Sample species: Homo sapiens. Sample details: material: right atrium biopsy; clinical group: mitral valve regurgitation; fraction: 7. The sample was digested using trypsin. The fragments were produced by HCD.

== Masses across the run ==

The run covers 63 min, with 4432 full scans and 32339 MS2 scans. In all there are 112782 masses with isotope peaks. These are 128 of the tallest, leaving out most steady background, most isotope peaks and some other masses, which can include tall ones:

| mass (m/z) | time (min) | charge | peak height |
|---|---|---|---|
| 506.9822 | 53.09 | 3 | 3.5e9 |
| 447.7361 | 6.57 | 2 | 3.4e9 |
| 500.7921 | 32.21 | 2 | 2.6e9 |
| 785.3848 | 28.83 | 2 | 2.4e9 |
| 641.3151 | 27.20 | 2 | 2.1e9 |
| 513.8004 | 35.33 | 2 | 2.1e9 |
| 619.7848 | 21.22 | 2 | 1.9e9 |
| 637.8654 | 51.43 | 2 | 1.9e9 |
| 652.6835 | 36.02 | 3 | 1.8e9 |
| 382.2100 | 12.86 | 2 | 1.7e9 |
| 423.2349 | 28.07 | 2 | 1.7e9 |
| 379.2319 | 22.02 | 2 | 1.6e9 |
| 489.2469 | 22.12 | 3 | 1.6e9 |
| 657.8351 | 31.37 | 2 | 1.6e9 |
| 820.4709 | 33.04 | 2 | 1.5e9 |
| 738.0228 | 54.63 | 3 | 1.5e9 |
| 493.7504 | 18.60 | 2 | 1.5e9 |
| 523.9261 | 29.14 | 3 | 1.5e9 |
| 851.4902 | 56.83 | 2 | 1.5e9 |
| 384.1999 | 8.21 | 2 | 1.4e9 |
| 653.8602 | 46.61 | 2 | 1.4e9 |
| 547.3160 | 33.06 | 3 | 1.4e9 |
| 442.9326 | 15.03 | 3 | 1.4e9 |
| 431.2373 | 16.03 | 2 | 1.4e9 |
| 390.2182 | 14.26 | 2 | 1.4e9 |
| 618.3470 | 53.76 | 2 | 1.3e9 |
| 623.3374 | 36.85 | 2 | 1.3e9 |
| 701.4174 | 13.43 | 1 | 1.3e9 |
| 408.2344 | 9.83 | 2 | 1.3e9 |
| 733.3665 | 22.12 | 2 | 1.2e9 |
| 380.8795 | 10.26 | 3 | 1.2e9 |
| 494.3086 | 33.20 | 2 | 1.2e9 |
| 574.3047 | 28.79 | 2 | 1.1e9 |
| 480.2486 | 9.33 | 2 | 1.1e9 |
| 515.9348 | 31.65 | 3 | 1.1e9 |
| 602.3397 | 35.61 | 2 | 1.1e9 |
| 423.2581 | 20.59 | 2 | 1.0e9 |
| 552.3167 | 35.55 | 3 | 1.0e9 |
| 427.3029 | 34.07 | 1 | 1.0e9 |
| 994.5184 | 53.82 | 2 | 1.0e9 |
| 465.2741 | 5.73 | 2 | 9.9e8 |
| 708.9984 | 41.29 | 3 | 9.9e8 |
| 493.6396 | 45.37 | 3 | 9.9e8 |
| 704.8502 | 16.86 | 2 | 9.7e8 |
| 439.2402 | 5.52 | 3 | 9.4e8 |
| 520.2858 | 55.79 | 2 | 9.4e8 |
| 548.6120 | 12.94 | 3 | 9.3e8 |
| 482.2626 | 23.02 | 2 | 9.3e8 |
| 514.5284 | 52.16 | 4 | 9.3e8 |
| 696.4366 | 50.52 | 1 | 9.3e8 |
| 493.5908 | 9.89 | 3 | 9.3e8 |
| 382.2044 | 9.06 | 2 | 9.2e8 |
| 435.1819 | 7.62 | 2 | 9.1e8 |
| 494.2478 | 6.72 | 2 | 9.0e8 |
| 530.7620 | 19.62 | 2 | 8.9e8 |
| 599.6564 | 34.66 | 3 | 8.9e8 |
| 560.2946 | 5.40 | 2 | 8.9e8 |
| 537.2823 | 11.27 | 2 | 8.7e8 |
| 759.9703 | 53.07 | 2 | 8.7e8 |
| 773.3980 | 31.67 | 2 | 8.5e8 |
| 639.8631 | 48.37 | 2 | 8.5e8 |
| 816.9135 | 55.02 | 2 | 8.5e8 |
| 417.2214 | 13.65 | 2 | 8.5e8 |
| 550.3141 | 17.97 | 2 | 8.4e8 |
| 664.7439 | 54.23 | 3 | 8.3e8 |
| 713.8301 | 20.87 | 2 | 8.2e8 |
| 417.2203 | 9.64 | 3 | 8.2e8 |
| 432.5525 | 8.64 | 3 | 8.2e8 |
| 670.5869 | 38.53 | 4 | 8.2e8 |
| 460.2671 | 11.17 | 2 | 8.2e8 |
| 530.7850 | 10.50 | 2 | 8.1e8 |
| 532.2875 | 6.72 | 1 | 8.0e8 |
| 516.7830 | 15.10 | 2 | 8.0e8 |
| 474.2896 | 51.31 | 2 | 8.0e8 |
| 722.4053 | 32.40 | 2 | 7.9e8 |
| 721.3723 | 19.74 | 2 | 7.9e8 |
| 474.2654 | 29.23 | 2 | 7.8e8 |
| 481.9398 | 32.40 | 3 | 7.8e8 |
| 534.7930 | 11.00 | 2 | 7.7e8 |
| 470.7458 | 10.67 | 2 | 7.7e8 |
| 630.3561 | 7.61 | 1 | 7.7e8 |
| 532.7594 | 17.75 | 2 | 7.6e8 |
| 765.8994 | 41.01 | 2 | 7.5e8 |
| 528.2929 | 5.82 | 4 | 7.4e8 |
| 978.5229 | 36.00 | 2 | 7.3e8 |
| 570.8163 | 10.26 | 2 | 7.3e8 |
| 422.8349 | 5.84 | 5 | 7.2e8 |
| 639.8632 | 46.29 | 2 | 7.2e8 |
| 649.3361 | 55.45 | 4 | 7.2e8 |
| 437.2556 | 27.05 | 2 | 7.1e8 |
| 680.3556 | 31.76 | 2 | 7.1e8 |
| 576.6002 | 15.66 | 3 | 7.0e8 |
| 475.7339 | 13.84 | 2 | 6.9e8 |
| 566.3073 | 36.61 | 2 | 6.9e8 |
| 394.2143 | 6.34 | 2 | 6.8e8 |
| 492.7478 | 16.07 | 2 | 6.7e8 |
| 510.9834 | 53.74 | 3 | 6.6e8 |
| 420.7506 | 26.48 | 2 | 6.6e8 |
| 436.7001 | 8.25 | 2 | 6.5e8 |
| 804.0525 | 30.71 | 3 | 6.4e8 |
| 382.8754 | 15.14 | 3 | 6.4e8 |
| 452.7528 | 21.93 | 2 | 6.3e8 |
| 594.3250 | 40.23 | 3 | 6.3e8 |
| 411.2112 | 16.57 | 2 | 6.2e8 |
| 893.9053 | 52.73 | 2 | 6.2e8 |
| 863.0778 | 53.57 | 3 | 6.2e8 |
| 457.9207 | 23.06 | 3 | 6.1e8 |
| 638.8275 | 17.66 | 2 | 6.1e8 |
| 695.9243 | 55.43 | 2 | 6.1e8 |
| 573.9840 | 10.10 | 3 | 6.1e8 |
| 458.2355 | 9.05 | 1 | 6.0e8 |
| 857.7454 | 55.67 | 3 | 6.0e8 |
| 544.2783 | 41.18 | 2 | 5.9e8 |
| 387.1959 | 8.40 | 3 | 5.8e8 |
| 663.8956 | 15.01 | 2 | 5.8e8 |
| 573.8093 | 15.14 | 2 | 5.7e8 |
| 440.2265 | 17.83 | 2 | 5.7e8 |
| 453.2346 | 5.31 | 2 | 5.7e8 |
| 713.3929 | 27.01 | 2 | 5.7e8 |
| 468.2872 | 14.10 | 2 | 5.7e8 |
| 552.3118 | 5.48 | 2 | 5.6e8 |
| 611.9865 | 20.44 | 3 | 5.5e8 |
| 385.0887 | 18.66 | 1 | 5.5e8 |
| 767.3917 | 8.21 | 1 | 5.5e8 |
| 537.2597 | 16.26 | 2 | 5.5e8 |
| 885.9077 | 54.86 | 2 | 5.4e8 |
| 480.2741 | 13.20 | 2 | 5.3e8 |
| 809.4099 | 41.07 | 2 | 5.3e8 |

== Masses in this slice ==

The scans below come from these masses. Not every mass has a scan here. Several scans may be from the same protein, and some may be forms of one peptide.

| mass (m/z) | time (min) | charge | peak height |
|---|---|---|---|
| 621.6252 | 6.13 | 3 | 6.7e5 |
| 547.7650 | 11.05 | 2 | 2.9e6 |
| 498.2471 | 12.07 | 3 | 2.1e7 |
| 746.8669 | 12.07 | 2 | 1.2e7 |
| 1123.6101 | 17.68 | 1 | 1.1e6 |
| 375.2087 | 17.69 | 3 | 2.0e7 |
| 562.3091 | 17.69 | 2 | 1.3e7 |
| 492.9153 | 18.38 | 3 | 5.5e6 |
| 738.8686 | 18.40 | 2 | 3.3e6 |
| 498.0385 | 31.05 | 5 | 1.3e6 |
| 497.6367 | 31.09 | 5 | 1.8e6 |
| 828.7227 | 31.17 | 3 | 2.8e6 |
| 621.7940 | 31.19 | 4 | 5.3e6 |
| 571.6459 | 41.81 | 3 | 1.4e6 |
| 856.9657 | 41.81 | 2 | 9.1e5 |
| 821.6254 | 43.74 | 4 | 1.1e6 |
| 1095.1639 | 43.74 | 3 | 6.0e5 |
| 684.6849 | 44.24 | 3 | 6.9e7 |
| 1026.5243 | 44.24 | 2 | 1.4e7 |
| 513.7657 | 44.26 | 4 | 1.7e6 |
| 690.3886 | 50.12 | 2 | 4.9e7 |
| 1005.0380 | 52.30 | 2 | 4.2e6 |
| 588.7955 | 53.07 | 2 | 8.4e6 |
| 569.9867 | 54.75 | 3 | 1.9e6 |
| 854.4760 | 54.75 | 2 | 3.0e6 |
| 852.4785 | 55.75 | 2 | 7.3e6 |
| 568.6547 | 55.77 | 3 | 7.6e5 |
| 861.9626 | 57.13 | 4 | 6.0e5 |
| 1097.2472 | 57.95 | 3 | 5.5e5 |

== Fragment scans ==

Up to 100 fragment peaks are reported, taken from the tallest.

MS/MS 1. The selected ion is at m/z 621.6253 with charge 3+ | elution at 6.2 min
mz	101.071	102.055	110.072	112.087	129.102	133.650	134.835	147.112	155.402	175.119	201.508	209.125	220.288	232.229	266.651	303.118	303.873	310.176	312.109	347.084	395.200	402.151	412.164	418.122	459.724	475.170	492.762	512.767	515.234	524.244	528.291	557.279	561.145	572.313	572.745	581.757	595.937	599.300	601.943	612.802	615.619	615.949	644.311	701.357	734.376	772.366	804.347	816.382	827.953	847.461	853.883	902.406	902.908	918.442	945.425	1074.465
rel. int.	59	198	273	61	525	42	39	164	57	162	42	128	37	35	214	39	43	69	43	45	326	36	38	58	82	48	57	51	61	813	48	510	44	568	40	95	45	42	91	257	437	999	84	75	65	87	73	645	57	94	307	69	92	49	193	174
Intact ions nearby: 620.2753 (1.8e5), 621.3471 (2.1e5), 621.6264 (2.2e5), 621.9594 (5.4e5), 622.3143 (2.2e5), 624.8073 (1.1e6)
Labelled peaks: 175.119 is y1; 266.651 is y4++; 395.200 is y6++; 918.442 is y7; 459.724 is y7++; 524.244 is y8++; 581.757 is y9++; 804.347 is y13++; 853.883 is y14++; 572.313 is b5; 701.357 is b6; 816.382 is b7; 945.425 is b8; 1074.465 is b9; 644.311 is y5-NH3; 772.366 is y6-NH3; 515.234 is y8-H2O++; 615.619 is precursor-H2O+++; 615.949 is precursor-NH3+++; 101.071 is imm. Q; 102.055 is imm. E; 112.087 is imm. R-NH3
Proposed sequence: RVSTQEDEEQENRSR, 99%
From: Myomesin-2 (MYOM2, P54296)

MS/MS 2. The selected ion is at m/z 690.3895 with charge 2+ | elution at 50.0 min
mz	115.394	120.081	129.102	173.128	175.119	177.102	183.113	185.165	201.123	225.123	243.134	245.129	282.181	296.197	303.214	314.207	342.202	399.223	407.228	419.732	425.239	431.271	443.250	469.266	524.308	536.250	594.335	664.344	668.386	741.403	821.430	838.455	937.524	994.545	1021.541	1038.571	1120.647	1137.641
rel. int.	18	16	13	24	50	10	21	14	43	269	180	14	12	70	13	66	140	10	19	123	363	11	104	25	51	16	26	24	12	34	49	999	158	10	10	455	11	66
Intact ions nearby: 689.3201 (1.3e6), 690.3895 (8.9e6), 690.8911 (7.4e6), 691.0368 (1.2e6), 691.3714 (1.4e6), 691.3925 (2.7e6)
Labelled peaks: 175.119 is y1; 303.214 is y2; 431.271 is y3; 594.335 is y4; 741.403 is y5; 838.455 is y6; 419.732 is y6++; 937.524 is y7; 469.266 is y7++; 1038.571 is y8; 1137.641 is y9; 243.134 is b2; 342.202 is b3; 443.250 is b4; 821.430 is y6-NH3; 1021.541 is y8-NH3; 225.123 is b2-H2O; 425.239 is b4-H2O; 524.308 is b5-H2O; 314.207 is a3; 173.128 is internal VT-CO; 183.113 is internal VT-H2O; 201.123 is internal VT; 245.129 is internal PF; 536.250 is internal PFYQ; 664.344 is internal PFYQK; 120.081 is imm. F
Proposed sequence: [+42.0106]-SLVTVPFYQKR, 99%
From: Myomesin-2 (MYOM2, P54296)

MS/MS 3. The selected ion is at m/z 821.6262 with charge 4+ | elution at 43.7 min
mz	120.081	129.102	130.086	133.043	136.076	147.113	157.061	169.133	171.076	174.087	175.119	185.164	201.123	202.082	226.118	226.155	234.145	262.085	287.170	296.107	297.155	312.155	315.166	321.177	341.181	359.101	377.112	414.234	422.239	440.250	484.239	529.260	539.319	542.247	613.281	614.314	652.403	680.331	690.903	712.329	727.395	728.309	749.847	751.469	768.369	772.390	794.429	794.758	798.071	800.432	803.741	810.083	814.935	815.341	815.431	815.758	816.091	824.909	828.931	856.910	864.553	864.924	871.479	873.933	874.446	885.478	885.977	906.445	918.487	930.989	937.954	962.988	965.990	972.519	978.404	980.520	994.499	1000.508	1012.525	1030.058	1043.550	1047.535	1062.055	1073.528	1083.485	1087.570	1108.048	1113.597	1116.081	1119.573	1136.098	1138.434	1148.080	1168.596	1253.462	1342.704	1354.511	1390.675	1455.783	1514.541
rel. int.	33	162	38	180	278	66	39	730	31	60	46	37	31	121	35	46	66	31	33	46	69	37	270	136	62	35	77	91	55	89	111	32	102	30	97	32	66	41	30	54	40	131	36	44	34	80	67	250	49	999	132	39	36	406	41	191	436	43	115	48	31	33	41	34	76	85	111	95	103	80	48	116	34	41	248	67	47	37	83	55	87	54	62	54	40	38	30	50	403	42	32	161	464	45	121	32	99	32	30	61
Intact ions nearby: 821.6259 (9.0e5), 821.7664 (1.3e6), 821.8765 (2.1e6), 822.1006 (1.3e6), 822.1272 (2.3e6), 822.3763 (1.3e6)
Labelled peaks: 147.113 is y1; 234.145 is y2; 321.177 is y3; 484.239 is y4; 613.281 is y5; 728.309 is y6; 815.341 is y7; 978.404 is y8; 1138.434 is y9; 1253.462 is y10; 1354.511 is y11; 1514.541 is y12; 202.082 is b2; 315.166 is b3; 414.234 is b4; 529.260 is b5; 972.519 is b9; 1043.550 is b10; 772.390 is b14++; 828.931 is b15++; 885.478 is b16++; 1073.528 is b19++; 129.102 is y1-H2O; 130.086 is y1-NH3; 297.155 is b3-H2O; 174.087 is a2; 287.170 is a3; 341.181 is internal DKP; 359.101 is internal C[+57.0215]TD-H2O; 377.112 is internal C[+57.0215]TD; 440.250 is internal VDKP; 120.081 is imm. F; 133.043 is imm. C(cam); 136.076 is imm. Y; 885.977 is b16++ 13C
Proposed sequence: NSLVDKPFAAKEDQLLC[+57.0215]TDC[+57.0215]YSN[+0.9840]EYSSK, 99%
From: Four and a half LIM domains protein 2 (FHL2, Q14192)

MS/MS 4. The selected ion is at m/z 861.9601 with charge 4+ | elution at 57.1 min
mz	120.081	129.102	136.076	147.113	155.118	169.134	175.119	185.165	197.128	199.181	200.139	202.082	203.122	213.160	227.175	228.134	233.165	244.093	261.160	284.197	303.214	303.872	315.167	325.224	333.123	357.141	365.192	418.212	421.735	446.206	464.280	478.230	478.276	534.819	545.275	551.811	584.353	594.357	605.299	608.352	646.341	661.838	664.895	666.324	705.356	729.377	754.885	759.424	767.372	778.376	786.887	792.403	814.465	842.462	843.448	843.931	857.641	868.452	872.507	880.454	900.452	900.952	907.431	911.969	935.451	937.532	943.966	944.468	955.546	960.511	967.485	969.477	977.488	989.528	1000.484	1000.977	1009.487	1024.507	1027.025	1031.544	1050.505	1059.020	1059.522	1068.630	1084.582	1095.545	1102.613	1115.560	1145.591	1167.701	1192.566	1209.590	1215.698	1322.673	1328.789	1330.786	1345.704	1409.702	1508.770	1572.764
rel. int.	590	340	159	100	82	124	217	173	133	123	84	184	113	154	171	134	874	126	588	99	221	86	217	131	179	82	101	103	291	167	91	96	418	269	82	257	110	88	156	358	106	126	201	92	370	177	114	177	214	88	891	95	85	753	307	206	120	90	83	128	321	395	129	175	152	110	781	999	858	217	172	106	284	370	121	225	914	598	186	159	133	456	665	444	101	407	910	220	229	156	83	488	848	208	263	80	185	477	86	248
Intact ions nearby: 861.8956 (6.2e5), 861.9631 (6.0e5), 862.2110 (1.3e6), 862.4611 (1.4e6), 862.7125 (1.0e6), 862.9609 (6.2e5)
Labelled peaks: 175.119 is y1; 303.214 is y2; 666.324 is y5; 767.372 is y6; 880.454 is y7; 967.485 is y8; 1024.507 is y9; 1095.545 is y10; 1209.590 is y11; 605.299 is y11++; 1322.673 is y12; 661.838 is y12++; 1409.702 is y13; 705.356 is y13++; 1572.764 is y14; 786.887 is y14++; 900.452 is y16++; 943.966 is y17++; 1009.487 is y18++; 1059.020 is y19++; 1115.560 is y20++; 261.160 is b2; 989.528 is b9; 1102.613 is b10; 551.811 is b10++; 1215.698 is b11; 608.352 is b11++; 1328.789 is b12; 664.895 is b12++; 960.511 is y9-CH4SO; 1031.544 is y10-CH4SO; 1145.591 is y11-CH4SO; 1192.566 is y11-NH3; 1345.704 is y13-CH4SO; 1508.770 is y14-CH4SO; 754.885 is y14-CH4SO++; 778.376 is y14-NH3++; 868.452 is y16-CH4SO++; 911.969 is y17-CH4SO++; 935.451 is y17-NH3++; 977.488 is y18-CH4SO++; 1000.484 is y18-H2O++; 1000.977 is y18-NH3++; 1027.025 is y19-CH4SO++; 1050.505 is y19-NH3++; 814.465 is b15-H2O++; 233.165 is a2; 169.134 is internal PV-CO; 185.165 is internal LV-CO; 197.128 is internal PV; 199.181 is internal LL-CO; 200.139 is internal NL-CO; 202.082 is internal SN; 213.160 is internal LV; 227.175 is internal LL; 228.134 is internal NL; 315.167 is internal SNL; 325.224 is internal PVK; 333.123 is internal MSN; 446.206 is internal MSNL; 478.230 is internal SNLY; 120.081 is imm. F; 136.076 is imm. Y; 900.952 is y16++ 13C; 944.468 is y17++ 13C; 1059.522 is y19++ 13C
Proposed sequence: FLPVKTTSDLLLVMSNLYSLNAGSLTM[+15.9949]SEKR, 99%
From: UTP--glucose-1-phosphate uridylyltransferase (UGP2, Q16851)

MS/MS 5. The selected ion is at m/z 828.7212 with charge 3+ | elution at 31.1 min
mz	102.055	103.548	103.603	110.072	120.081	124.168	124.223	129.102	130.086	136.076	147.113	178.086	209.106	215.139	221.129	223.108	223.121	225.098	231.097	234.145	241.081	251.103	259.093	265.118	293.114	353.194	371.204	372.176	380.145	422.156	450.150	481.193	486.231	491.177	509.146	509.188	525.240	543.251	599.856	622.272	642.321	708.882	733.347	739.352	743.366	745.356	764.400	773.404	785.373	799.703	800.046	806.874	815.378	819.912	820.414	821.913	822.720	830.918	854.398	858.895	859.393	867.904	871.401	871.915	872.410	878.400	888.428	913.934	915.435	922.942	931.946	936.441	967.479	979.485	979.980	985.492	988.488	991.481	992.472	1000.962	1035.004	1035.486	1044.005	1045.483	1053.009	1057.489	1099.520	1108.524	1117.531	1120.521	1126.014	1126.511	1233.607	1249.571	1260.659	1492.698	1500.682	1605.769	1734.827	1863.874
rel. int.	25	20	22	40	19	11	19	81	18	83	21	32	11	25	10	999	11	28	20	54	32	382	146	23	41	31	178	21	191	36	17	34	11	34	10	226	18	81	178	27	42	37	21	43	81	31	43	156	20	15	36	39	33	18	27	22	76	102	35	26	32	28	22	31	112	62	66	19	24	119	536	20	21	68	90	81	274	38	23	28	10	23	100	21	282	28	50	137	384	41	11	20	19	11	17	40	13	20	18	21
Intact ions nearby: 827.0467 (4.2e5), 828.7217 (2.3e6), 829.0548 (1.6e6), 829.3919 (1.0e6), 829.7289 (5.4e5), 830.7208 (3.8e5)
Labelled peaks: 147.113 is y1; 234.145 is y2; 371.204 is y3; 486.231 is y4; 543.251 is y5; 642.321 is y6; 743.366 is y7; 872.410 is y8; 985.492 is y9; 1260.659 is y11; 708.882 is y12++; 773.404 is y13++; 830.918 is y14++; 888.428 is y15++; 931.946 is y16++; 988.488 is y17++; 1053.009 is y18++; 1117.531 is y19++; 745.356 is y19+++; 251.103 is b2; 380.145 is b3; 509.188 is b4; 622.272 is b5; 806.874 is b13++; 871.401 is b14++; 1057.489 is b18++; 1126.014 is b19++; 129.102 is y1-H2O; 130.086 is y1-NH3; 353.194 is y3-H2O; 525.240 is y5-H2O; 854.398 is y8-H2O; 967.479 is y9-H2O; 764.400 is y13-H2O++; 821.913 is y14-H2O++; 922.942 is y16-H2O++; 979.485 is y17-H2O++; 979.980 is y17-NH3++; 1044.005 is y18-H2O++; 1108.524 is y19-H2O++; 491.177 is b4-H2O; 223.108 is a2; 481.193 is a4; 822.720 is precursor-H2O+++; 225.098 is internal HS; 231.097 is internal ET; 241.081 is internal EE-H2O; 259.093 is internal EE; 265.118 is internal YE-CO; 293.114 is internal YE; 372.176 is internal EEI; 422.156 is internal YEE; 102.055 is imm. E; 110.072 is imm. H; 120.081 is imm. F; 136.076 is imm. Y; 1126.511 is b19++ 13C
Proposed sequence: SYEEISDDERFKIETVGDHSK, 99%
From: Myomesin-2 (MYOM2, P54296)

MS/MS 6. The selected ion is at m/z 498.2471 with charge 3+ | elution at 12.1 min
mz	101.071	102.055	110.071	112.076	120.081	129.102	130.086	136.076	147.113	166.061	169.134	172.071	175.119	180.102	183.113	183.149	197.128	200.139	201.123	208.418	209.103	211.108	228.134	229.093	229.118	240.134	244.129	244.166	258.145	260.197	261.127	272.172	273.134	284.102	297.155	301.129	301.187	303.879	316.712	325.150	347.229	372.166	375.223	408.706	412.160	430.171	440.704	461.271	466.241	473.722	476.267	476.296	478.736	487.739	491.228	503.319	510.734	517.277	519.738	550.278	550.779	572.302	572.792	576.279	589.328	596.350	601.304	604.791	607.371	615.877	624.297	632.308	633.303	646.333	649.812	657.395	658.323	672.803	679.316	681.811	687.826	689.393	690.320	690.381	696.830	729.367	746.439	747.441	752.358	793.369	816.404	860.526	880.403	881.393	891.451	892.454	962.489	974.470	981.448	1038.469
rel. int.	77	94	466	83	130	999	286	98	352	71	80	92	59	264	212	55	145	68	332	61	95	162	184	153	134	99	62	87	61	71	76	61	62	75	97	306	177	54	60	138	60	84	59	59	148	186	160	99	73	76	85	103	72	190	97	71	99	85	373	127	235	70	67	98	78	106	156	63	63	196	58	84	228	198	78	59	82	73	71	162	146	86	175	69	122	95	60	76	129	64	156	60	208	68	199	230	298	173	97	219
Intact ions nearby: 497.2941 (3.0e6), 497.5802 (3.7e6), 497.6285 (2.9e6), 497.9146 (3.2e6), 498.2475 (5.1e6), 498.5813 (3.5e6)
Labelled peaks: 147.113 is y1; 244.166 is y2; 301.187 is y3; 646.333 is y6; 793.369 is y7; 880.403 is y8; 440.704 is y8++; 981.448 is y9; 491.228 is y9++; 1038.469 is y10; 519.738 is y10++; 576.279 is y11++; 604.791 is y12++; 633.303 is y13++; 690.320 is y14++; 228.134 is b2; 129.102 is y1-H2O; 130.086 is y1-NH3; 729.367 is y7-CH4SO; 816.404 is y8-CH4SO; 408.706 is y8-CH4SO++; 974.470 is y10-CH4SO; 487.739 is y10-CH4SO++; 510.734 is y10-H2O++; 572.792 is y12-CH4SO++; 601.304 is y13-CH4SO++; 624.297 is y13-H2O++; 658.323 is y14-CH4SO++; 681.811 is y14-NH3++; 211.108 is b2-NH3; 325.150 is b4-NH3; 200.139 is a2; 229.093 is internal NGG
Proposed sequence: LNGGLGTSM[+15.9949]GC[+57.0215]KGPK, 99%
From: UTP--glucose-1-phosphate uridylyltransferase (UGP2, Q16851)

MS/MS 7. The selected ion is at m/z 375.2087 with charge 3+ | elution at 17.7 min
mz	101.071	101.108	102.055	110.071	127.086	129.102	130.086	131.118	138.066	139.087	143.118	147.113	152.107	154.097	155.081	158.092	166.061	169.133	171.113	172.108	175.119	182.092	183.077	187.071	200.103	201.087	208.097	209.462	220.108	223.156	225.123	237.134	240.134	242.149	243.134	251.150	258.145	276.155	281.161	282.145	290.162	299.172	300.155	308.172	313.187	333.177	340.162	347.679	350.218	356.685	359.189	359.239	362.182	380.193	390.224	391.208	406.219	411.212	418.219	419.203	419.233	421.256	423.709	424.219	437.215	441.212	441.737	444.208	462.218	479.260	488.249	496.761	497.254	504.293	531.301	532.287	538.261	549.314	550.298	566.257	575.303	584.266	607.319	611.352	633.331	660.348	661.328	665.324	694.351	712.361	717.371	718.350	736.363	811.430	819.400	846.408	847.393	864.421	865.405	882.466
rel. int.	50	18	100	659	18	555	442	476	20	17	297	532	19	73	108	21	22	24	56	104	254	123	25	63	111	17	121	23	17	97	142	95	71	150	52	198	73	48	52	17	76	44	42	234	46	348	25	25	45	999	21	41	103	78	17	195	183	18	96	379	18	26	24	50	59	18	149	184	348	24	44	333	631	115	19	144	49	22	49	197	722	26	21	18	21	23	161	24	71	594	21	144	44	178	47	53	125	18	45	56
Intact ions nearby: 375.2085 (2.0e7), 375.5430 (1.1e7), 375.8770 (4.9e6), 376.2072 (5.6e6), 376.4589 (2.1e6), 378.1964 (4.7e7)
Labelled peaks: 147.113 is y1; 276.155 is y2; 333.177 is y3; 462.218 is y4; 575.303 is y5; 712.361 is y6; 356.685 is y6++; 811.430 is y7; 406.219 is y7++; 882.466 is y8; 441.737 is y8++; 242.149 is b2; 313.187 is b3; 549.314 is b5; 129.102 is y1-H2O; 130.086 is y1-NH3; 258.145 is y2-H2O; 444.208 is y4-H2O; 694.351 is y6-H2O; 347.679 is y6-H2O++; 496.761 is y9-H2O++; 497.254 is y9-NH3++; 225.123 is b2-NH3; 531.301 is b5-H2O; 532.287 is b5-NH3; 143.118 is internal AV-CO; 171.113 is internal AV; 172.108 is internal QA-CO; 187.071 is internal EG; 200.103 is internal QA; 223.156 is internal HL-CO; 237.134 is internal VH; 243.134 is internal LE; 251.150 is internal HL; 282.145 is internal LEG-H2O; 299.172 is internal QAV; 300.155 is internal LEG; 308.172 is internal AVH; 350.218 is internal VHL; 362.182 is internal HLE-H2O; 380.193 is internal HLE; 421.256 is internal AVHL; 437.215 is internal HLEG; 479.260 is internal VHLE; 101.071 is imm. Q; 101.108 is imm. K; 102.055 is imm. E; 110.071 is imm. H
Proposed sequence: LQAVHLEGEK, 99%
From: Myomesin-2 (MYOM2, P54296)

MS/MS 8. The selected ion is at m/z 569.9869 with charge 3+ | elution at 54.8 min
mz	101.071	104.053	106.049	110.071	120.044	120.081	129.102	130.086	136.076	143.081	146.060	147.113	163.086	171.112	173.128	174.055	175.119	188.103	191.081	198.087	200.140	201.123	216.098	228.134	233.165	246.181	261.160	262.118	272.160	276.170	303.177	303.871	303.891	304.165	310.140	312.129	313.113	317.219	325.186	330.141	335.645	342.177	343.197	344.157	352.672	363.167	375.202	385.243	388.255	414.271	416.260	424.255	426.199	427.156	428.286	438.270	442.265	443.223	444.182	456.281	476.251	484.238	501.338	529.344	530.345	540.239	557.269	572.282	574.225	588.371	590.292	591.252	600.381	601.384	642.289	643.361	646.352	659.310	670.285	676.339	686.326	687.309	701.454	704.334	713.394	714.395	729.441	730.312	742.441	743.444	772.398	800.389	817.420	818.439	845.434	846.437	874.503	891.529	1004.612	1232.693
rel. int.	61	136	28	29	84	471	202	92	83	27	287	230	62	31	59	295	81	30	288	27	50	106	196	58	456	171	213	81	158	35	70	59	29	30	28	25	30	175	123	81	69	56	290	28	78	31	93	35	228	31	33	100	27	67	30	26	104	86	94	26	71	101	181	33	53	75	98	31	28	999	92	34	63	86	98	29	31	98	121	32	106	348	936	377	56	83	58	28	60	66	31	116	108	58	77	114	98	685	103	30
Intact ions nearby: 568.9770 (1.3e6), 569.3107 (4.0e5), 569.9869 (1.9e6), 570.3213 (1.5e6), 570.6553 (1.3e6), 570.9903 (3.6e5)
Labelled peaks: 147.113 is y1; 246.181 is y2; 317.219 is y3; 388.255 is y4; 501.338 is y5; 588.371 is y6; 701.454 is y7; 891.529 is y8; 1004.612 is y9; 1232.693 is y11; 261.160 is b2; 375.202 is b3; 476.251 is b4; 590.292 is b5; 704.334 is b6; 817.420 is b7; 129.102 is y1-H2O; 130.086 is y1-NH3; 874.503 is y8-NH3; 572.282 is b5-H2O; 686.326 is b6-H2O; 687.309 is b6-NH3; 800.389 is b7-NH3; 233.165 is a2; 676.339 is a6; 143.081 is internal AA; 171.112 is internal AV; 173.128 is internal IS-CO; 188.103 is internal NT-CO; 198.087 is internal NT-H2O; 200.140 is internal NL-CO; 201.123 is internal IS; 216.098 is internal NT; 228.134 is internal NL; 262.118 is internal FN; 272.160 is internal SLA; 276.170 is internal LW[+3.9949]-CO; 304.165 is internal LW[+3.9949]; 312.129 is internal NTN-H2O; 330.141 is internal NTN; 342.177 is internal NNL; 343.197 is internal SLAA; 363.167 is internal FNT; 385.243 is internal ISLA; 443.223 is internal TNNL; 444.182 is internal NTNN; 120.081 is imm. F
Proposed sequence: IFNTNNLW[+3.9949]ISLAAVK, 90%
From: UTP--glucose-1-phosphate uridylyltransferase (UGP2, Q16851)

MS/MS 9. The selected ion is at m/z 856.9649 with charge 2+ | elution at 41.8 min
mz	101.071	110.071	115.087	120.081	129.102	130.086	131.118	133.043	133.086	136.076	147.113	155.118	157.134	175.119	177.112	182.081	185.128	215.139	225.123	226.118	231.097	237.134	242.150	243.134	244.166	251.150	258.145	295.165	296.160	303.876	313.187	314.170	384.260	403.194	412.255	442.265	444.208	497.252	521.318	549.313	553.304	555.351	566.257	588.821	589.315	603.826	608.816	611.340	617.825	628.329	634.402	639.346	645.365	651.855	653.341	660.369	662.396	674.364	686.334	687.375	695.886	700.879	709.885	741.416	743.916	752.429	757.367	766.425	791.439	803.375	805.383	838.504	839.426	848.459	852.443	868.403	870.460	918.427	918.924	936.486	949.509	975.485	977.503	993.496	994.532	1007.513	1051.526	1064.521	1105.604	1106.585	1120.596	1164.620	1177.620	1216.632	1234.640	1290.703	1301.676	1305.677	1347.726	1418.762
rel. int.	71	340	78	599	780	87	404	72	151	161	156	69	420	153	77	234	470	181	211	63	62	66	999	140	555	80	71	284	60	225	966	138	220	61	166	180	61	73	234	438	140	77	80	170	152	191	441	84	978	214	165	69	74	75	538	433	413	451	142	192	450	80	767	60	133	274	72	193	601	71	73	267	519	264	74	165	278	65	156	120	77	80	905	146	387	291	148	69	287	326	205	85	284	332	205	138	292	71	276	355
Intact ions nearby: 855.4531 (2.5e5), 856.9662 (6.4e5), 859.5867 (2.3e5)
Compared with scan 7, this peptide measures about 589.31 Da heavier. Recurring here: scan 7's b2, b3 and b5. Shifted by that mass, divided by the ion's charge: scan 7's y4 to 1051.526 (y9 here), y5 to 1164.620 (y10 here), y6 to 1301.676 (y11 here), y7++ to 700.879 (y12++ here).
Labelled peaks: 182.081 is y1; 295.165 is y2; 1051.526 is y9; 1164.620 is y10; 1301.676 is y11; 700.879 is y12++; 242.150 is b2; 313.187 is b3; 412.255 is b4; 549.313 is b5; 662.396 is b6; 791.439 is b7; 848.459 is b8; 977.503 is b9; 1105.604 is b10; 553.304 is b10++; 1234.640 is b11; 617.825 is b11++; 1347.726 is b12; 674.364 is b12++; 1418.762 is b13; 709.885 is b13++; 766.425 is b14++; 225.123 is b2-NH3; 296.160 is b3-NH3; 645.365 is b6-NH3; 1216.632 is b11-H2O; 608.816 is b11-H2O++; 384.260 is a4; 521.318 is a5; 634.402 is a6; 949.509 is a9; 157.134 is internal IA-CO; 185.128 is internal IA; 215.139 is internal LE-CO; 237.134 is internal VH; 243.134 is internal LE; 251.150 is internal HL; 258.145 is internal EK; 314.170 is internal EIA; 442.265 is internal KEIA; 444.208 is internal EGEK; 101.071 is imm. Q; 110.071 is imm. H; 136.076 is imm. Y
Proposed sequence: LQAVHLEGEKEIAIY, 99%
From: Myomesin-2 (MYOM2, P54296)

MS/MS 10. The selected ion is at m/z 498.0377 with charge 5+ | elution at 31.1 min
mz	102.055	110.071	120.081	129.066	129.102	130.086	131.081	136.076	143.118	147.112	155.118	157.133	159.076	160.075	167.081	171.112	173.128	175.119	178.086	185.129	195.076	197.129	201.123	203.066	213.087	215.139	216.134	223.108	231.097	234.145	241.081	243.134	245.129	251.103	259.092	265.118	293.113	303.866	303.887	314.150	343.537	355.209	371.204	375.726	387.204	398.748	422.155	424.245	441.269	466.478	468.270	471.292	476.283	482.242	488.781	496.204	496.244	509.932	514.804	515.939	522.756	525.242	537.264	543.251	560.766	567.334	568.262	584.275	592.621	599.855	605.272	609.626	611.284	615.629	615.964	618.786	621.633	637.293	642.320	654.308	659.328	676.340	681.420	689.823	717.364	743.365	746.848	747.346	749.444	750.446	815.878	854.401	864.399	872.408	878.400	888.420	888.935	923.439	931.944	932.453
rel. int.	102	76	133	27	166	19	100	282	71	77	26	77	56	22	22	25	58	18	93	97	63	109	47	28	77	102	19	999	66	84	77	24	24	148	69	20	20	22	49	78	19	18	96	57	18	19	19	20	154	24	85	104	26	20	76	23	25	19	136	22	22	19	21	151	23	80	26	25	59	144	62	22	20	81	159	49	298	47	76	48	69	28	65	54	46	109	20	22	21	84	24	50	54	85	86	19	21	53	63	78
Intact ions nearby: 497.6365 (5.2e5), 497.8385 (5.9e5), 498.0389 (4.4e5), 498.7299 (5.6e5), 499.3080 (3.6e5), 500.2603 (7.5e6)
Labelled peaks: 147.112 is y1; 234.145 is y2; 371.204 is y3; 543.251 is y5; 642.320 is y6; 743.365 is y7; 872.408 is y8; 515.939 is y13+++; 888.420 is y15++; 592.621 is y15+++; 931.944 is y16++; 621.633 is y16+++; 659.328 is y17+++; 251.103 is b2; 129.102 is y1-H2O; 130.086 is y1-NH3; 216.134 is y2-H2O; 525.242 is y5-H2O; 854.401 is y8-H2O; 923.439 is y16-NH3++; 223.108 is a2; 173.128 is internal IS-CO; 201.123 is internal IS; 203.066 is internal SD; 213.087 is internal ET-H2O; 215.139 is internal EI-CO; 231.097 is internal ET; 241.081 is internal EE-H2O; 243.134 is internal EI; 259.092 is internal EE; 265.118 is internal YE-CO; 293.113 is internal YE; 422.155 is internal YEE; 102.055 is imm. E; 110.071 is imm. H; 120.081 is imm. F; 136.076 is imm. Y; 932.453 is y16++ 13C
Proposed sequence: SYEEISDDERFKIETVGDHSK selected as M+2, 99%
From: Myomesin-2 (MYOM2, P54296)

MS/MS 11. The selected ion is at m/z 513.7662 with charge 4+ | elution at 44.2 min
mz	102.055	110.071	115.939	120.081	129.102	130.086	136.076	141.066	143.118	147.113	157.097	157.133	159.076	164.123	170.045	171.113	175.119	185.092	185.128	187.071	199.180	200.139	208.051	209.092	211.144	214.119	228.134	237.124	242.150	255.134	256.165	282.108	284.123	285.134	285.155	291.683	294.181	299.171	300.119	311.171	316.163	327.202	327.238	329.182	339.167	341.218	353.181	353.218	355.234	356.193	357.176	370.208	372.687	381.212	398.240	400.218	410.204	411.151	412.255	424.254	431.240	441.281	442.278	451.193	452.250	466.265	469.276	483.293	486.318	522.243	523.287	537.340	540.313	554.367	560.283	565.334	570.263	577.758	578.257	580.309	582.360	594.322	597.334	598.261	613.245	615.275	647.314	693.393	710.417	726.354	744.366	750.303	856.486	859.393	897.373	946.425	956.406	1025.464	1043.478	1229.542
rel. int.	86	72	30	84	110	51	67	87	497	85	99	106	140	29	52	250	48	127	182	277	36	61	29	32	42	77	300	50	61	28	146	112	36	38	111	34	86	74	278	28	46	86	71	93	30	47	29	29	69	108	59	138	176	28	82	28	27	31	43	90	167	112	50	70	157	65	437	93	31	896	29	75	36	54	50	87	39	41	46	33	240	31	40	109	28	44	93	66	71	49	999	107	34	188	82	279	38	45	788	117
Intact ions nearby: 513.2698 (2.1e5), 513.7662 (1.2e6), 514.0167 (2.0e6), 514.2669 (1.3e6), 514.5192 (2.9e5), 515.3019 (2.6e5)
Labelled peaks: 147.113 is y1; 294.181 is y2; 431.240 is y3; 560.283 is y4; 647.314 is y5; 744.366 is y6; 372.687 is y6++; 859.393 is y7; 946.425 is y8; 1043.478 is y9; 522.243 is y9++; 1229.542 is y11; 615.275 is y11++; 185.128 is b2; 256.165 is b3; 355.234 is b4; 469.276 is b5; 582.360 is b6; 710.417 is b8; 129.102 is y1-H2O; 130.086 is y1-NH3; 726.354 is y6-H2O; 1025.464 is y9-H2O; 577.758 is y10-H2O++; 452.250 is b5-NH3; 565.334 is b6-NH3; 693.393 is b8-NH3; 157.133 is a2; 327.238 is a4; 441.281 is a5; 554.367 is a6; 143.118 is internal AV-CO; 157.097 is internal PS-CO; 159.076 is internal GE-CO; 171.113 is internal AV; 185.092 is internal PS; 187.071 is internal GE; 200.139 is internal NL-CO; 214.119 is internal VN; 228.134 is internal NL; 242.150 is internal AAV; 282.108 is internal PSD-H2O; 284.123 is internal GEP; 285.134 is internal HF; 285.155 is internal AVN; 299.171 is internal NLA; 300.119 is internal PSD; 327.202 is internal VNL; 356.193 is internal AAVN; 357.176 is internal GIGE; 398.240 is internal AVNL; 451.193 is internal PSEH; 598.261 is internal PSEHF; 613.245 is internal PSDPSE; 102.055 is imm. E; 110.071 is imm. H; 120.081 is imm. F; 578.257 is y10-H2O++ 13C
Proposed sequence: IAAVNLAGIGEPSDPSEHFK, 99%
From: Myomesin-2 (MYOM2, P54296)

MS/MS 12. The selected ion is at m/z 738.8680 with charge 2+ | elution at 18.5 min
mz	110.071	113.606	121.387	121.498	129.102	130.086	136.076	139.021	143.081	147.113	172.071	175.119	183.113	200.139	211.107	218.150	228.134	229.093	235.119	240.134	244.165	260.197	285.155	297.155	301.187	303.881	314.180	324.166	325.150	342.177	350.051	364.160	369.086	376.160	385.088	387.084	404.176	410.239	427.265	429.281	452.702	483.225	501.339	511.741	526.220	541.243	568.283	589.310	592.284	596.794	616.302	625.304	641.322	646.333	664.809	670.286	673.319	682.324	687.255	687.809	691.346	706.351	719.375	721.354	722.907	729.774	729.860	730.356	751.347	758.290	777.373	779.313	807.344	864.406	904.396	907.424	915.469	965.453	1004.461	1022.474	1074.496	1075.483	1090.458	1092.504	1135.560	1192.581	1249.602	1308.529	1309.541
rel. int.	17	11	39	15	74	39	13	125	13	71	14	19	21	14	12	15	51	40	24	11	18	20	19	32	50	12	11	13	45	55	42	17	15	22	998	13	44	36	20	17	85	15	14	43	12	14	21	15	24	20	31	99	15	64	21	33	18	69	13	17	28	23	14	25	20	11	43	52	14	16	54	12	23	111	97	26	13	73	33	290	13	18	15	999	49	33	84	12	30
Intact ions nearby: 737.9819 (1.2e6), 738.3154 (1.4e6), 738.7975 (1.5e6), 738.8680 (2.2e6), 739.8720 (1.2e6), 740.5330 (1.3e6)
Compared with scan 6, this peptide measures about 16.00 Da lighter. Shared peaks include scan 6's b2, y1, y2, y3 and y6. Moved by the same mass, divided by the ion's charge: scan 6's y7 to 777.373, y8 to 864.406, y9 to 965.453, y9++ to 483.225, y10 to 1022.474.
Labelled peaks: 147.113 is y1; 244.165 is y2; 301.187 is y3; 429.281 is y4; 589.310 is y5; 646.333 is y6; 777.373 is y7; 864.406 is y8; 965.453 is y9; 483.225 is y9++; 1022.474 is y10; 511.741 is y10++; 1135.560 is y11; 568.283 is y11++; 1192.581 is y12; 596.794 is y12++; 1249.602 is y13; 625.304 is y13++; 682.324 is y14++; 228.134 is b2; 285.155 is b3; 342.177 is b4; 129.102 is y1-H2O; 130.086 is y1-NH3; 1004.461 is y10-H2O; 616.302 is y13-H2O++; 673.319 is y14-H2O++; 211.107 is b2-NH3; 324.166 is b4-H2O; 325.150 is b4-NH3; 200.139 is a2; 314.180 is a4; 729.860 is precursor-H2O++; 730.356 is precursor-NH3++; 229.093 is internal NGG
Proposed sequence: LNGGLGTSMGC[+57.0215]KGPK, 99%
From: UTP--glucose-1-phosphate uridylyltransferase (UGP2, Q16851)

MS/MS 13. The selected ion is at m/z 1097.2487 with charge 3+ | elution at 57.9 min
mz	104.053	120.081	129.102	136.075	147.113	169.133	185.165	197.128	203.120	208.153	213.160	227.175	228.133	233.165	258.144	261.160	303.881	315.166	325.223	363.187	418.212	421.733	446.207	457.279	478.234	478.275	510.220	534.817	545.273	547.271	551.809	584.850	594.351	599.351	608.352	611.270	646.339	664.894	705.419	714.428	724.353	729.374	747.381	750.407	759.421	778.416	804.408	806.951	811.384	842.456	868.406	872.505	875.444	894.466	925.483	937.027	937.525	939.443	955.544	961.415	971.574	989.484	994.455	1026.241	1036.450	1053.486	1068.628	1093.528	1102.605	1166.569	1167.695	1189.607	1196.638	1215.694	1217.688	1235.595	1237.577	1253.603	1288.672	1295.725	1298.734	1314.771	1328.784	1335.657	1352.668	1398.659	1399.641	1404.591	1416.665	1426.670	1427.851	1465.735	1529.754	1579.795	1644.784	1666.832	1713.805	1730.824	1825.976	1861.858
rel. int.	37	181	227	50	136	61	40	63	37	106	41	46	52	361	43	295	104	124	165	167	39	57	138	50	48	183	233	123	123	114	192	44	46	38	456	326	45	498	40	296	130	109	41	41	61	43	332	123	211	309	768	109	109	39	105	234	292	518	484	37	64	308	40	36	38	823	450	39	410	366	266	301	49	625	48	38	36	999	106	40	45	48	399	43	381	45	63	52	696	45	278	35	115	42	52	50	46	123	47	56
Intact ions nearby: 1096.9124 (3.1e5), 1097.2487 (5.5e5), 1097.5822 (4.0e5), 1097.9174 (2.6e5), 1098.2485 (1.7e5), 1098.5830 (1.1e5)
Labelled peaks: 147.113 is y1; 363.187 is y3; 510.220 is y4; 611.270 is y5; 724.353 is y6; 811.384 is y7; 868.406 is y8; 939.443 is y9; 1053.486 is y10; 1166.569 is y11; 1253.603 is y12; 1416.665 is y13; 1529.754 is y14; 1730.824 is y16; 1861.858 is y17; 1352.668 is y25++; 261.160 is b2; 457.279 is b4; 1102.605 is b10; 551.809 is b10++; 1215.694 is b11; 608.352 is b11++; 1328.784 is b12; 664.894 is b12++; 1427.851 is b13; 714.428 is b13++; 937.027 is b17++; 129.102 is y1-H2O; 258.144 is y2-H2O; 547.271 is y5-CH4SO; 804.408 is y8-CH4SO; 875.444 is y9-CH4SO; 989.484 is y10-CH4SO; 1036.450 is y10-NH3; 1189.607 is y12-CH4SO; 1235.595 is y12-H2O; 1398.659 is y13-H2O; 1399.641 is y13-NH3; 1579.795 is y15-CH4SO; 1666.832 is y16-CH4SO; 1713.805 is y16-NH3; 599.351 is b11-H2O++; 705.419 is b13-H2O++; 233.165 is a2; 169.133 is internal PV-CO; 185.165 is internal LV-CO; 197.128 is internal PV; 213.160 is internal LV; 227.175 is internal LL; 228.133 is internal NL; 315.166 is internal SNL; 325.223 is internal PVK; 446.207 is internal MSNL; 104.053 is imm. M; 120.081 is imm. F; 136.075 is imm. Y; 937.525 is b17++ 13C
Proposed sequence: FLPVKTTSDLLLVMSNLYSLNAGSLTM[+15.9949]SEK selected as M+1, 99%
From: UTP--glucose-1-phosphate uridylyltransferase (UGP2, Q16851)

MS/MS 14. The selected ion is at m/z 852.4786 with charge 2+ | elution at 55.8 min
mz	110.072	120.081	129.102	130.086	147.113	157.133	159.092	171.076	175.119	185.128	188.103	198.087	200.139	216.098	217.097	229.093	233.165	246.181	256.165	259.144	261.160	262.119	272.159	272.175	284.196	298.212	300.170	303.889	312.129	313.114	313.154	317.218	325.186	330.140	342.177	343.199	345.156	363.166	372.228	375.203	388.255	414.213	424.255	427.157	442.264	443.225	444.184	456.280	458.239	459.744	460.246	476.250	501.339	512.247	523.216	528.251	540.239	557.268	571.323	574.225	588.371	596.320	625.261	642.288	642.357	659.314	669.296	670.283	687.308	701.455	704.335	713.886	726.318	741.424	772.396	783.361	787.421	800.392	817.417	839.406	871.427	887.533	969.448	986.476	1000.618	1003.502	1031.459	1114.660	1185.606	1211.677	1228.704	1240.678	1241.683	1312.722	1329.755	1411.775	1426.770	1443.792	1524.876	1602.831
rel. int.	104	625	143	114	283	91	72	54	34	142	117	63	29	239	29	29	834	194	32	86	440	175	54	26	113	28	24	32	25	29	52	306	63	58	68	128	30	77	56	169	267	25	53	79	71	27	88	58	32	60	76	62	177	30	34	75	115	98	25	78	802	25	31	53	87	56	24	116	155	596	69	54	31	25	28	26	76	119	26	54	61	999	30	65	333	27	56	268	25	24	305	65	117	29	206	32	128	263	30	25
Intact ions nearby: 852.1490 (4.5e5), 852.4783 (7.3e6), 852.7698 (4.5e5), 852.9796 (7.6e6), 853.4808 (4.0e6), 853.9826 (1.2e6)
Relative to scan 8, this peptide measures about 4.00 Da lighter. Recurring here: that scan's b7, y1, y2, y3, y4, y5, y6 and y7. Moved by the same mass: that scan's y8 to 887.533, y9 to 1000.618, y11 to 1228.704.
Labelled peaks: 147.113 is y1; 246.181 is y2; 317.218 is y3; 388.255 is y4; 501.339 is y5; 588.371 is y6; 701.455 is y7; 887.533 is y8; 1000.618 is y9; 1114.660 is y10; 1228.704 is y11; 1329.755 is y12; 1443.792 is y13; 261.160 is b2; 375.203 is b3; 476.250 is b4; 704.335 is b6; 817.417 is b7; 1003.502 is b8; 129.102 is y1-H2O; 130.086 is y1-NH3; 1211.677 is y11-NH3; 1312.722 is y12-NH3; 1426.770 is y13-NH3; 713.886 is y13-NH3++; 787.421 is y14-NH3++; 458.239 is b4-H2O; 687.308 is b6-NH3; 800.392 is b7-NH3; 986.476 is b8-NH3; 1185.606 is b10-H2O; 233.165 is a2; 157.133 is internal LA-CO; 185.128 is internal LA; 188.103 is internal NT-CO; 198.087 is internal NT-H2O; 216.098 is internal NT; 229.093 is internal NN; 256.165 is internal LAA; 262.119 is internal FN; 272.159 is internal SLA; 272.175 is internal LW-CO; 300.170 is internal LW; 312.129 is internal NTN-H2O; 330.140 is internal NTN; 342.177 is internal NNL; 343.199 is internal SLAA; 345.156 is internal FNT-H2O; 363.166 is internal FNT; 414.213 is internal NLW; 443.225 is internal TNNL; 444.184 is internal NTNN; 120.081 is imm. F; 159.092 is imm. W
Proposed sequence: IFNTNNLWISLAAVK, 99%
From: UTP--glucose-1-phosphate uridylyltransferase (UGP2, Q16851)

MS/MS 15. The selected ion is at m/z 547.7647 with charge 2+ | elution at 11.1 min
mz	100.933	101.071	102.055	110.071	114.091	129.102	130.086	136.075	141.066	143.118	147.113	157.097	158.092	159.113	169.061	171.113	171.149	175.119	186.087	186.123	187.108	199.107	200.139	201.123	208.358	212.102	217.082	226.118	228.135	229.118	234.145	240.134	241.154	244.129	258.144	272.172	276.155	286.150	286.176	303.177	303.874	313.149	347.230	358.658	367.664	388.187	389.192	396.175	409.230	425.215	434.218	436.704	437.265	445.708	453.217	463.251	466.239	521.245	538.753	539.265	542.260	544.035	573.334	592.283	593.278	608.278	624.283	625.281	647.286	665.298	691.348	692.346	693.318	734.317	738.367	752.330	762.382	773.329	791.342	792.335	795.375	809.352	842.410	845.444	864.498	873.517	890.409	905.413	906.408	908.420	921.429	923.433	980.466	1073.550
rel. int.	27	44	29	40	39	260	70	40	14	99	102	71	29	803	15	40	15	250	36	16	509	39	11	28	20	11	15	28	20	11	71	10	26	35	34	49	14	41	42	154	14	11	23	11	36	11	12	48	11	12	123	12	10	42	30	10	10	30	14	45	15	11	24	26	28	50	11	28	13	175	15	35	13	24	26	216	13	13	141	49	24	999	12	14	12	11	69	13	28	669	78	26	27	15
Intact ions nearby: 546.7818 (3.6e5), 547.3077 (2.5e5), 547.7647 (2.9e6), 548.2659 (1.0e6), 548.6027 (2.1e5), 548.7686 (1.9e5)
Labelled peaks: 175.119 is y1; 303.177 is y2; 521.245 is y3; 608.278 is y4; 665.298 is y5; 752.330 is y6; 809.352 is y7; 908.420 is y8; 187.108 is b2; 286.176 is b3; 158.092 is y1-NH3; 286.150 is y2-NH3; 647.286 is y5-H2O; 734.317 is y6-H2O; 367.664 is y6-H2O++; 791.342 is y7-H2O; 396.175 is y7-H2O++; 890.409 is y8-H2O; 445.708 is y8-H2O++; 159.113 is a2; 538.753 is precursor-H2O++; 129.102 is internal VG-CO; 157.097 is internal VG; 226.118 is internal VGS-H2O; 244.129 is internal VGS; 101.071 is imm. Q
Proposed sequence: SVVGSGSW[+31.9898]QR, 90%
From: Myomesin-2 (MYOM2, P54296)

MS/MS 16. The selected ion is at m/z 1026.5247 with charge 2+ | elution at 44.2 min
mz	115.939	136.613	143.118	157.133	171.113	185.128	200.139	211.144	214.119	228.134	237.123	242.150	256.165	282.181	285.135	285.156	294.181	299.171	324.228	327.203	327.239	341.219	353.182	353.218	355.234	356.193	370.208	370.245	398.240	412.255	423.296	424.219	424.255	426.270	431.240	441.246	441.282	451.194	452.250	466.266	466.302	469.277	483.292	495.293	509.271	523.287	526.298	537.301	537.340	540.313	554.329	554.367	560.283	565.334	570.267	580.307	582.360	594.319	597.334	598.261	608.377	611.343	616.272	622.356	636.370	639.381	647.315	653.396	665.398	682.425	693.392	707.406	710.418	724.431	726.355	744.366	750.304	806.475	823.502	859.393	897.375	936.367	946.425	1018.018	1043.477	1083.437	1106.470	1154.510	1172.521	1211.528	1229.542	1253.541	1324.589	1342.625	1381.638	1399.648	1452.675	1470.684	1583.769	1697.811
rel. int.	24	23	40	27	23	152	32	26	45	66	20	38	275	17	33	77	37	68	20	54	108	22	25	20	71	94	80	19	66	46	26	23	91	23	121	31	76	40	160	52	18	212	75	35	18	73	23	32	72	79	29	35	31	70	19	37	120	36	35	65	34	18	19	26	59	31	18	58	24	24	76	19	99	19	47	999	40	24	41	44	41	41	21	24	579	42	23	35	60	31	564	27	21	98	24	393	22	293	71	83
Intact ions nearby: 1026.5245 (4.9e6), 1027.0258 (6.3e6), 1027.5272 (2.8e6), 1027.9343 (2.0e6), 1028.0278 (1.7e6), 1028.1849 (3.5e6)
The same neutral mass as scan 11, in a different charge state and at about the same time. The peaks in common include scan 11's y3, y4, y5, y6, y7, y8, y9 and y11.
Labelled peaks: 294.181 is y2; 431.240 is y3; 560.283 is y4; 647.315 is y5; 744.366 is y6; 859.393 is y7; 946.425 is y8; 1043.477 is y9; 1172.521 is y10; 1229.542 is y11; 1342.625 is y12; 1399.648 is y13; 1470.684 is y14; 1583.769 is y15; 1697.811 is y16; 185.128 is b2; 256.165 is b3; 355.234 is b4; 469.277 is b5; 582.360 is b6; 653.396 is b7; 710.418 is b8; 823.502 is b9; 726.355 is y6-H2O; 1154.510 is y10-H2O; 1211.528 is y11-H2O; 1381.638 is y13-H2O; 1452.675 is y14-H2O; 452.250 is b5-NH3; 565.334 is b6-NH3; 636.370 is b7-NH3; 693.392 is b8-NH3; 806.475 is b9-NH3; 157.133 is a2; 327.239 is a4; 441.282 is a5; 554.367 is a6; 682.425 is a8; 1018.018 is precursor-NH3++; 143.118 is internal AV-CO; 171.113 is internal AV; 200.139 is internal NL-CO; 214.119 is internal VN; 228.134 is internal NL; 242.150 is internal AAV; 285.135 is internal HF; 285.156 is internal AVN; 299.171 is internal NLA; 327.203 is internal VNL; 356.193 is internal AAVN; 398.240 is internal AVNL; 451.194 is internal PSEH; 598.261 is internal PSEHF
Proposed sequence: IAAVNLAGIGEPSDPSEHFK, 99%
From: Myomesin-2 (MYOM2, P54296)

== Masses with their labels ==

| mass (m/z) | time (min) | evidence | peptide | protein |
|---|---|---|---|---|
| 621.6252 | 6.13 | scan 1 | RVSTQEDEEQENRSR | MYOM2 |
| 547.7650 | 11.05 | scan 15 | SVVGSGSW[+31.9898]QR | MYOM2 |
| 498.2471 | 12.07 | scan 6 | LNGGLGTSM[+15.9949]GC[+57.0215]KGPK | UGP2 |
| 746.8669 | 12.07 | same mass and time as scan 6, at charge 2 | LNGGLGTSM[+15.9949]GC[+57.0215]KGPK | UGP2 |
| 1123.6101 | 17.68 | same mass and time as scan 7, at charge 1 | LQAVHLEGEK | MYOM2 |
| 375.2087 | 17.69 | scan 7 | LQAVHLEGEK | MYOM2 |
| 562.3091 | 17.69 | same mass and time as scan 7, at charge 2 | LQAVHLEGEK | MYOM2 |
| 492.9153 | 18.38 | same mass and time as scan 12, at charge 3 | LNGGLGTSMGC[+57.0215]KGPK | UGP2 |
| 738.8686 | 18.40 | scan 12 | LNGGLGTSMGC[+57.0215]KGPK | UGP2 |
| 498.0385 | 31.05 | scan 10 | SYEEISDDERFKIETVGDHSK selected as M+2 | MYOM2 |
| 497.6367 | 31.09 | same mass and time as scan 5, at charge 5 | SYEEISDDERFKIETVGDHSK | MYOM2 |
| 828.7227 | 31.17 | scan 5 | SYEEISDDERFKIETVGDHSK | MYOM2 |
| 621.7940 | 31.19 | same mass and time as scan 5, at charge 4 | SYEEISDDERFKIETVGDHSK | MYOM2 |
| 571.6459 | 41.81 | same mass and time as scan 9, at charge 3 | LQAVHLEGEKEIAIY | MYOM2 |
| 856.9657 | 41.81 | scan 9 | LQAVHLEGEKEIAIY | MYOM2 |
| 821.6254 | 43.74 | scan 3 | NSLVDKPFAAKEDQLLC[+57.0215]TDC[+57.0215]YSN[+0.9840]EYSSK | FHL2 |
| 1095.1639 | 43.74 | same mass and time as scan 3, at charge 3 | NSLVDKPFAAKEDQLLC[+57.0215]TDC[+57.0215]YSN[+0.9840]EYSSK | FHL2 |
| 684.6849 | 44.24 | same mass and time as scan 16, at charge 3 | IAAVNLAGIGEPSDPSEHFK | MYOM2 |
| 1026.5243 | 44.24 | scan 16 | IAAVNLAGIGEPSDPSEHFK | MYOM2 |
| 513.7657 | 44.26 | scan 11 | IAAVNLAGIGEPSDPSEHFK | MYOM2 |
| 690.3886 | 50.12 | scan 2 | [+42.0106]-SLVTVPFYQKR | MYOM2 |
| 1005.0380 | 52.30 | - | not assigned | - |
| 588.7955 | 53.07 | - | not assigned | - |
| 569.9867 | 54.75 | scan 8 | IFNTNNLW[+3.9949]ISLAAVK | UGP2 |
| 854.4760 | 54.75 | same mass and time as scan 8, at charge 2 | IFNTNNLW[+3.9949]ISLAAVK | UGP2 |
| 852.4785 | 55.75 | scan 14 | IFNTNNLWISLAAVK | UGP2 |
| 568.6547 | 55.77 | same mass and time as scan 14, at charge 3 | IFNTNNLWISLAAVK | UGP2 |
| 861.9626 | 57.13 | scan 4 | FLPVKTTSDLLLVMSNLYSLNAGSLTM[+15.9949]SEKR | UGP2 |
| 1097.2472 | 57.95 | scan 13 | FLPVKTTSDLLLVMSNLYSLNAGSLTM[+15.9949]SEK selected as M+1 | UGP2 |

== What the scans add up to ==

- Scans 1, 2, 5, 7, 9, 10, 11, 15 and 16: 7 peptides of Myomesin-2 (MYOM2, P54296). These scans cover residues 2-12, 74-88, 486-500, 549-558, 785-804 and 946-966 of its 1465 residues.
- Scans 4, 6, 8, 12, 13 and 14: 4 peptides of UTP--glucose-1-phosphate uridylyltransferase (UGP2, Q16851). These scans cover residues 113-127, 326-340 and 392-422 of its 508 residues.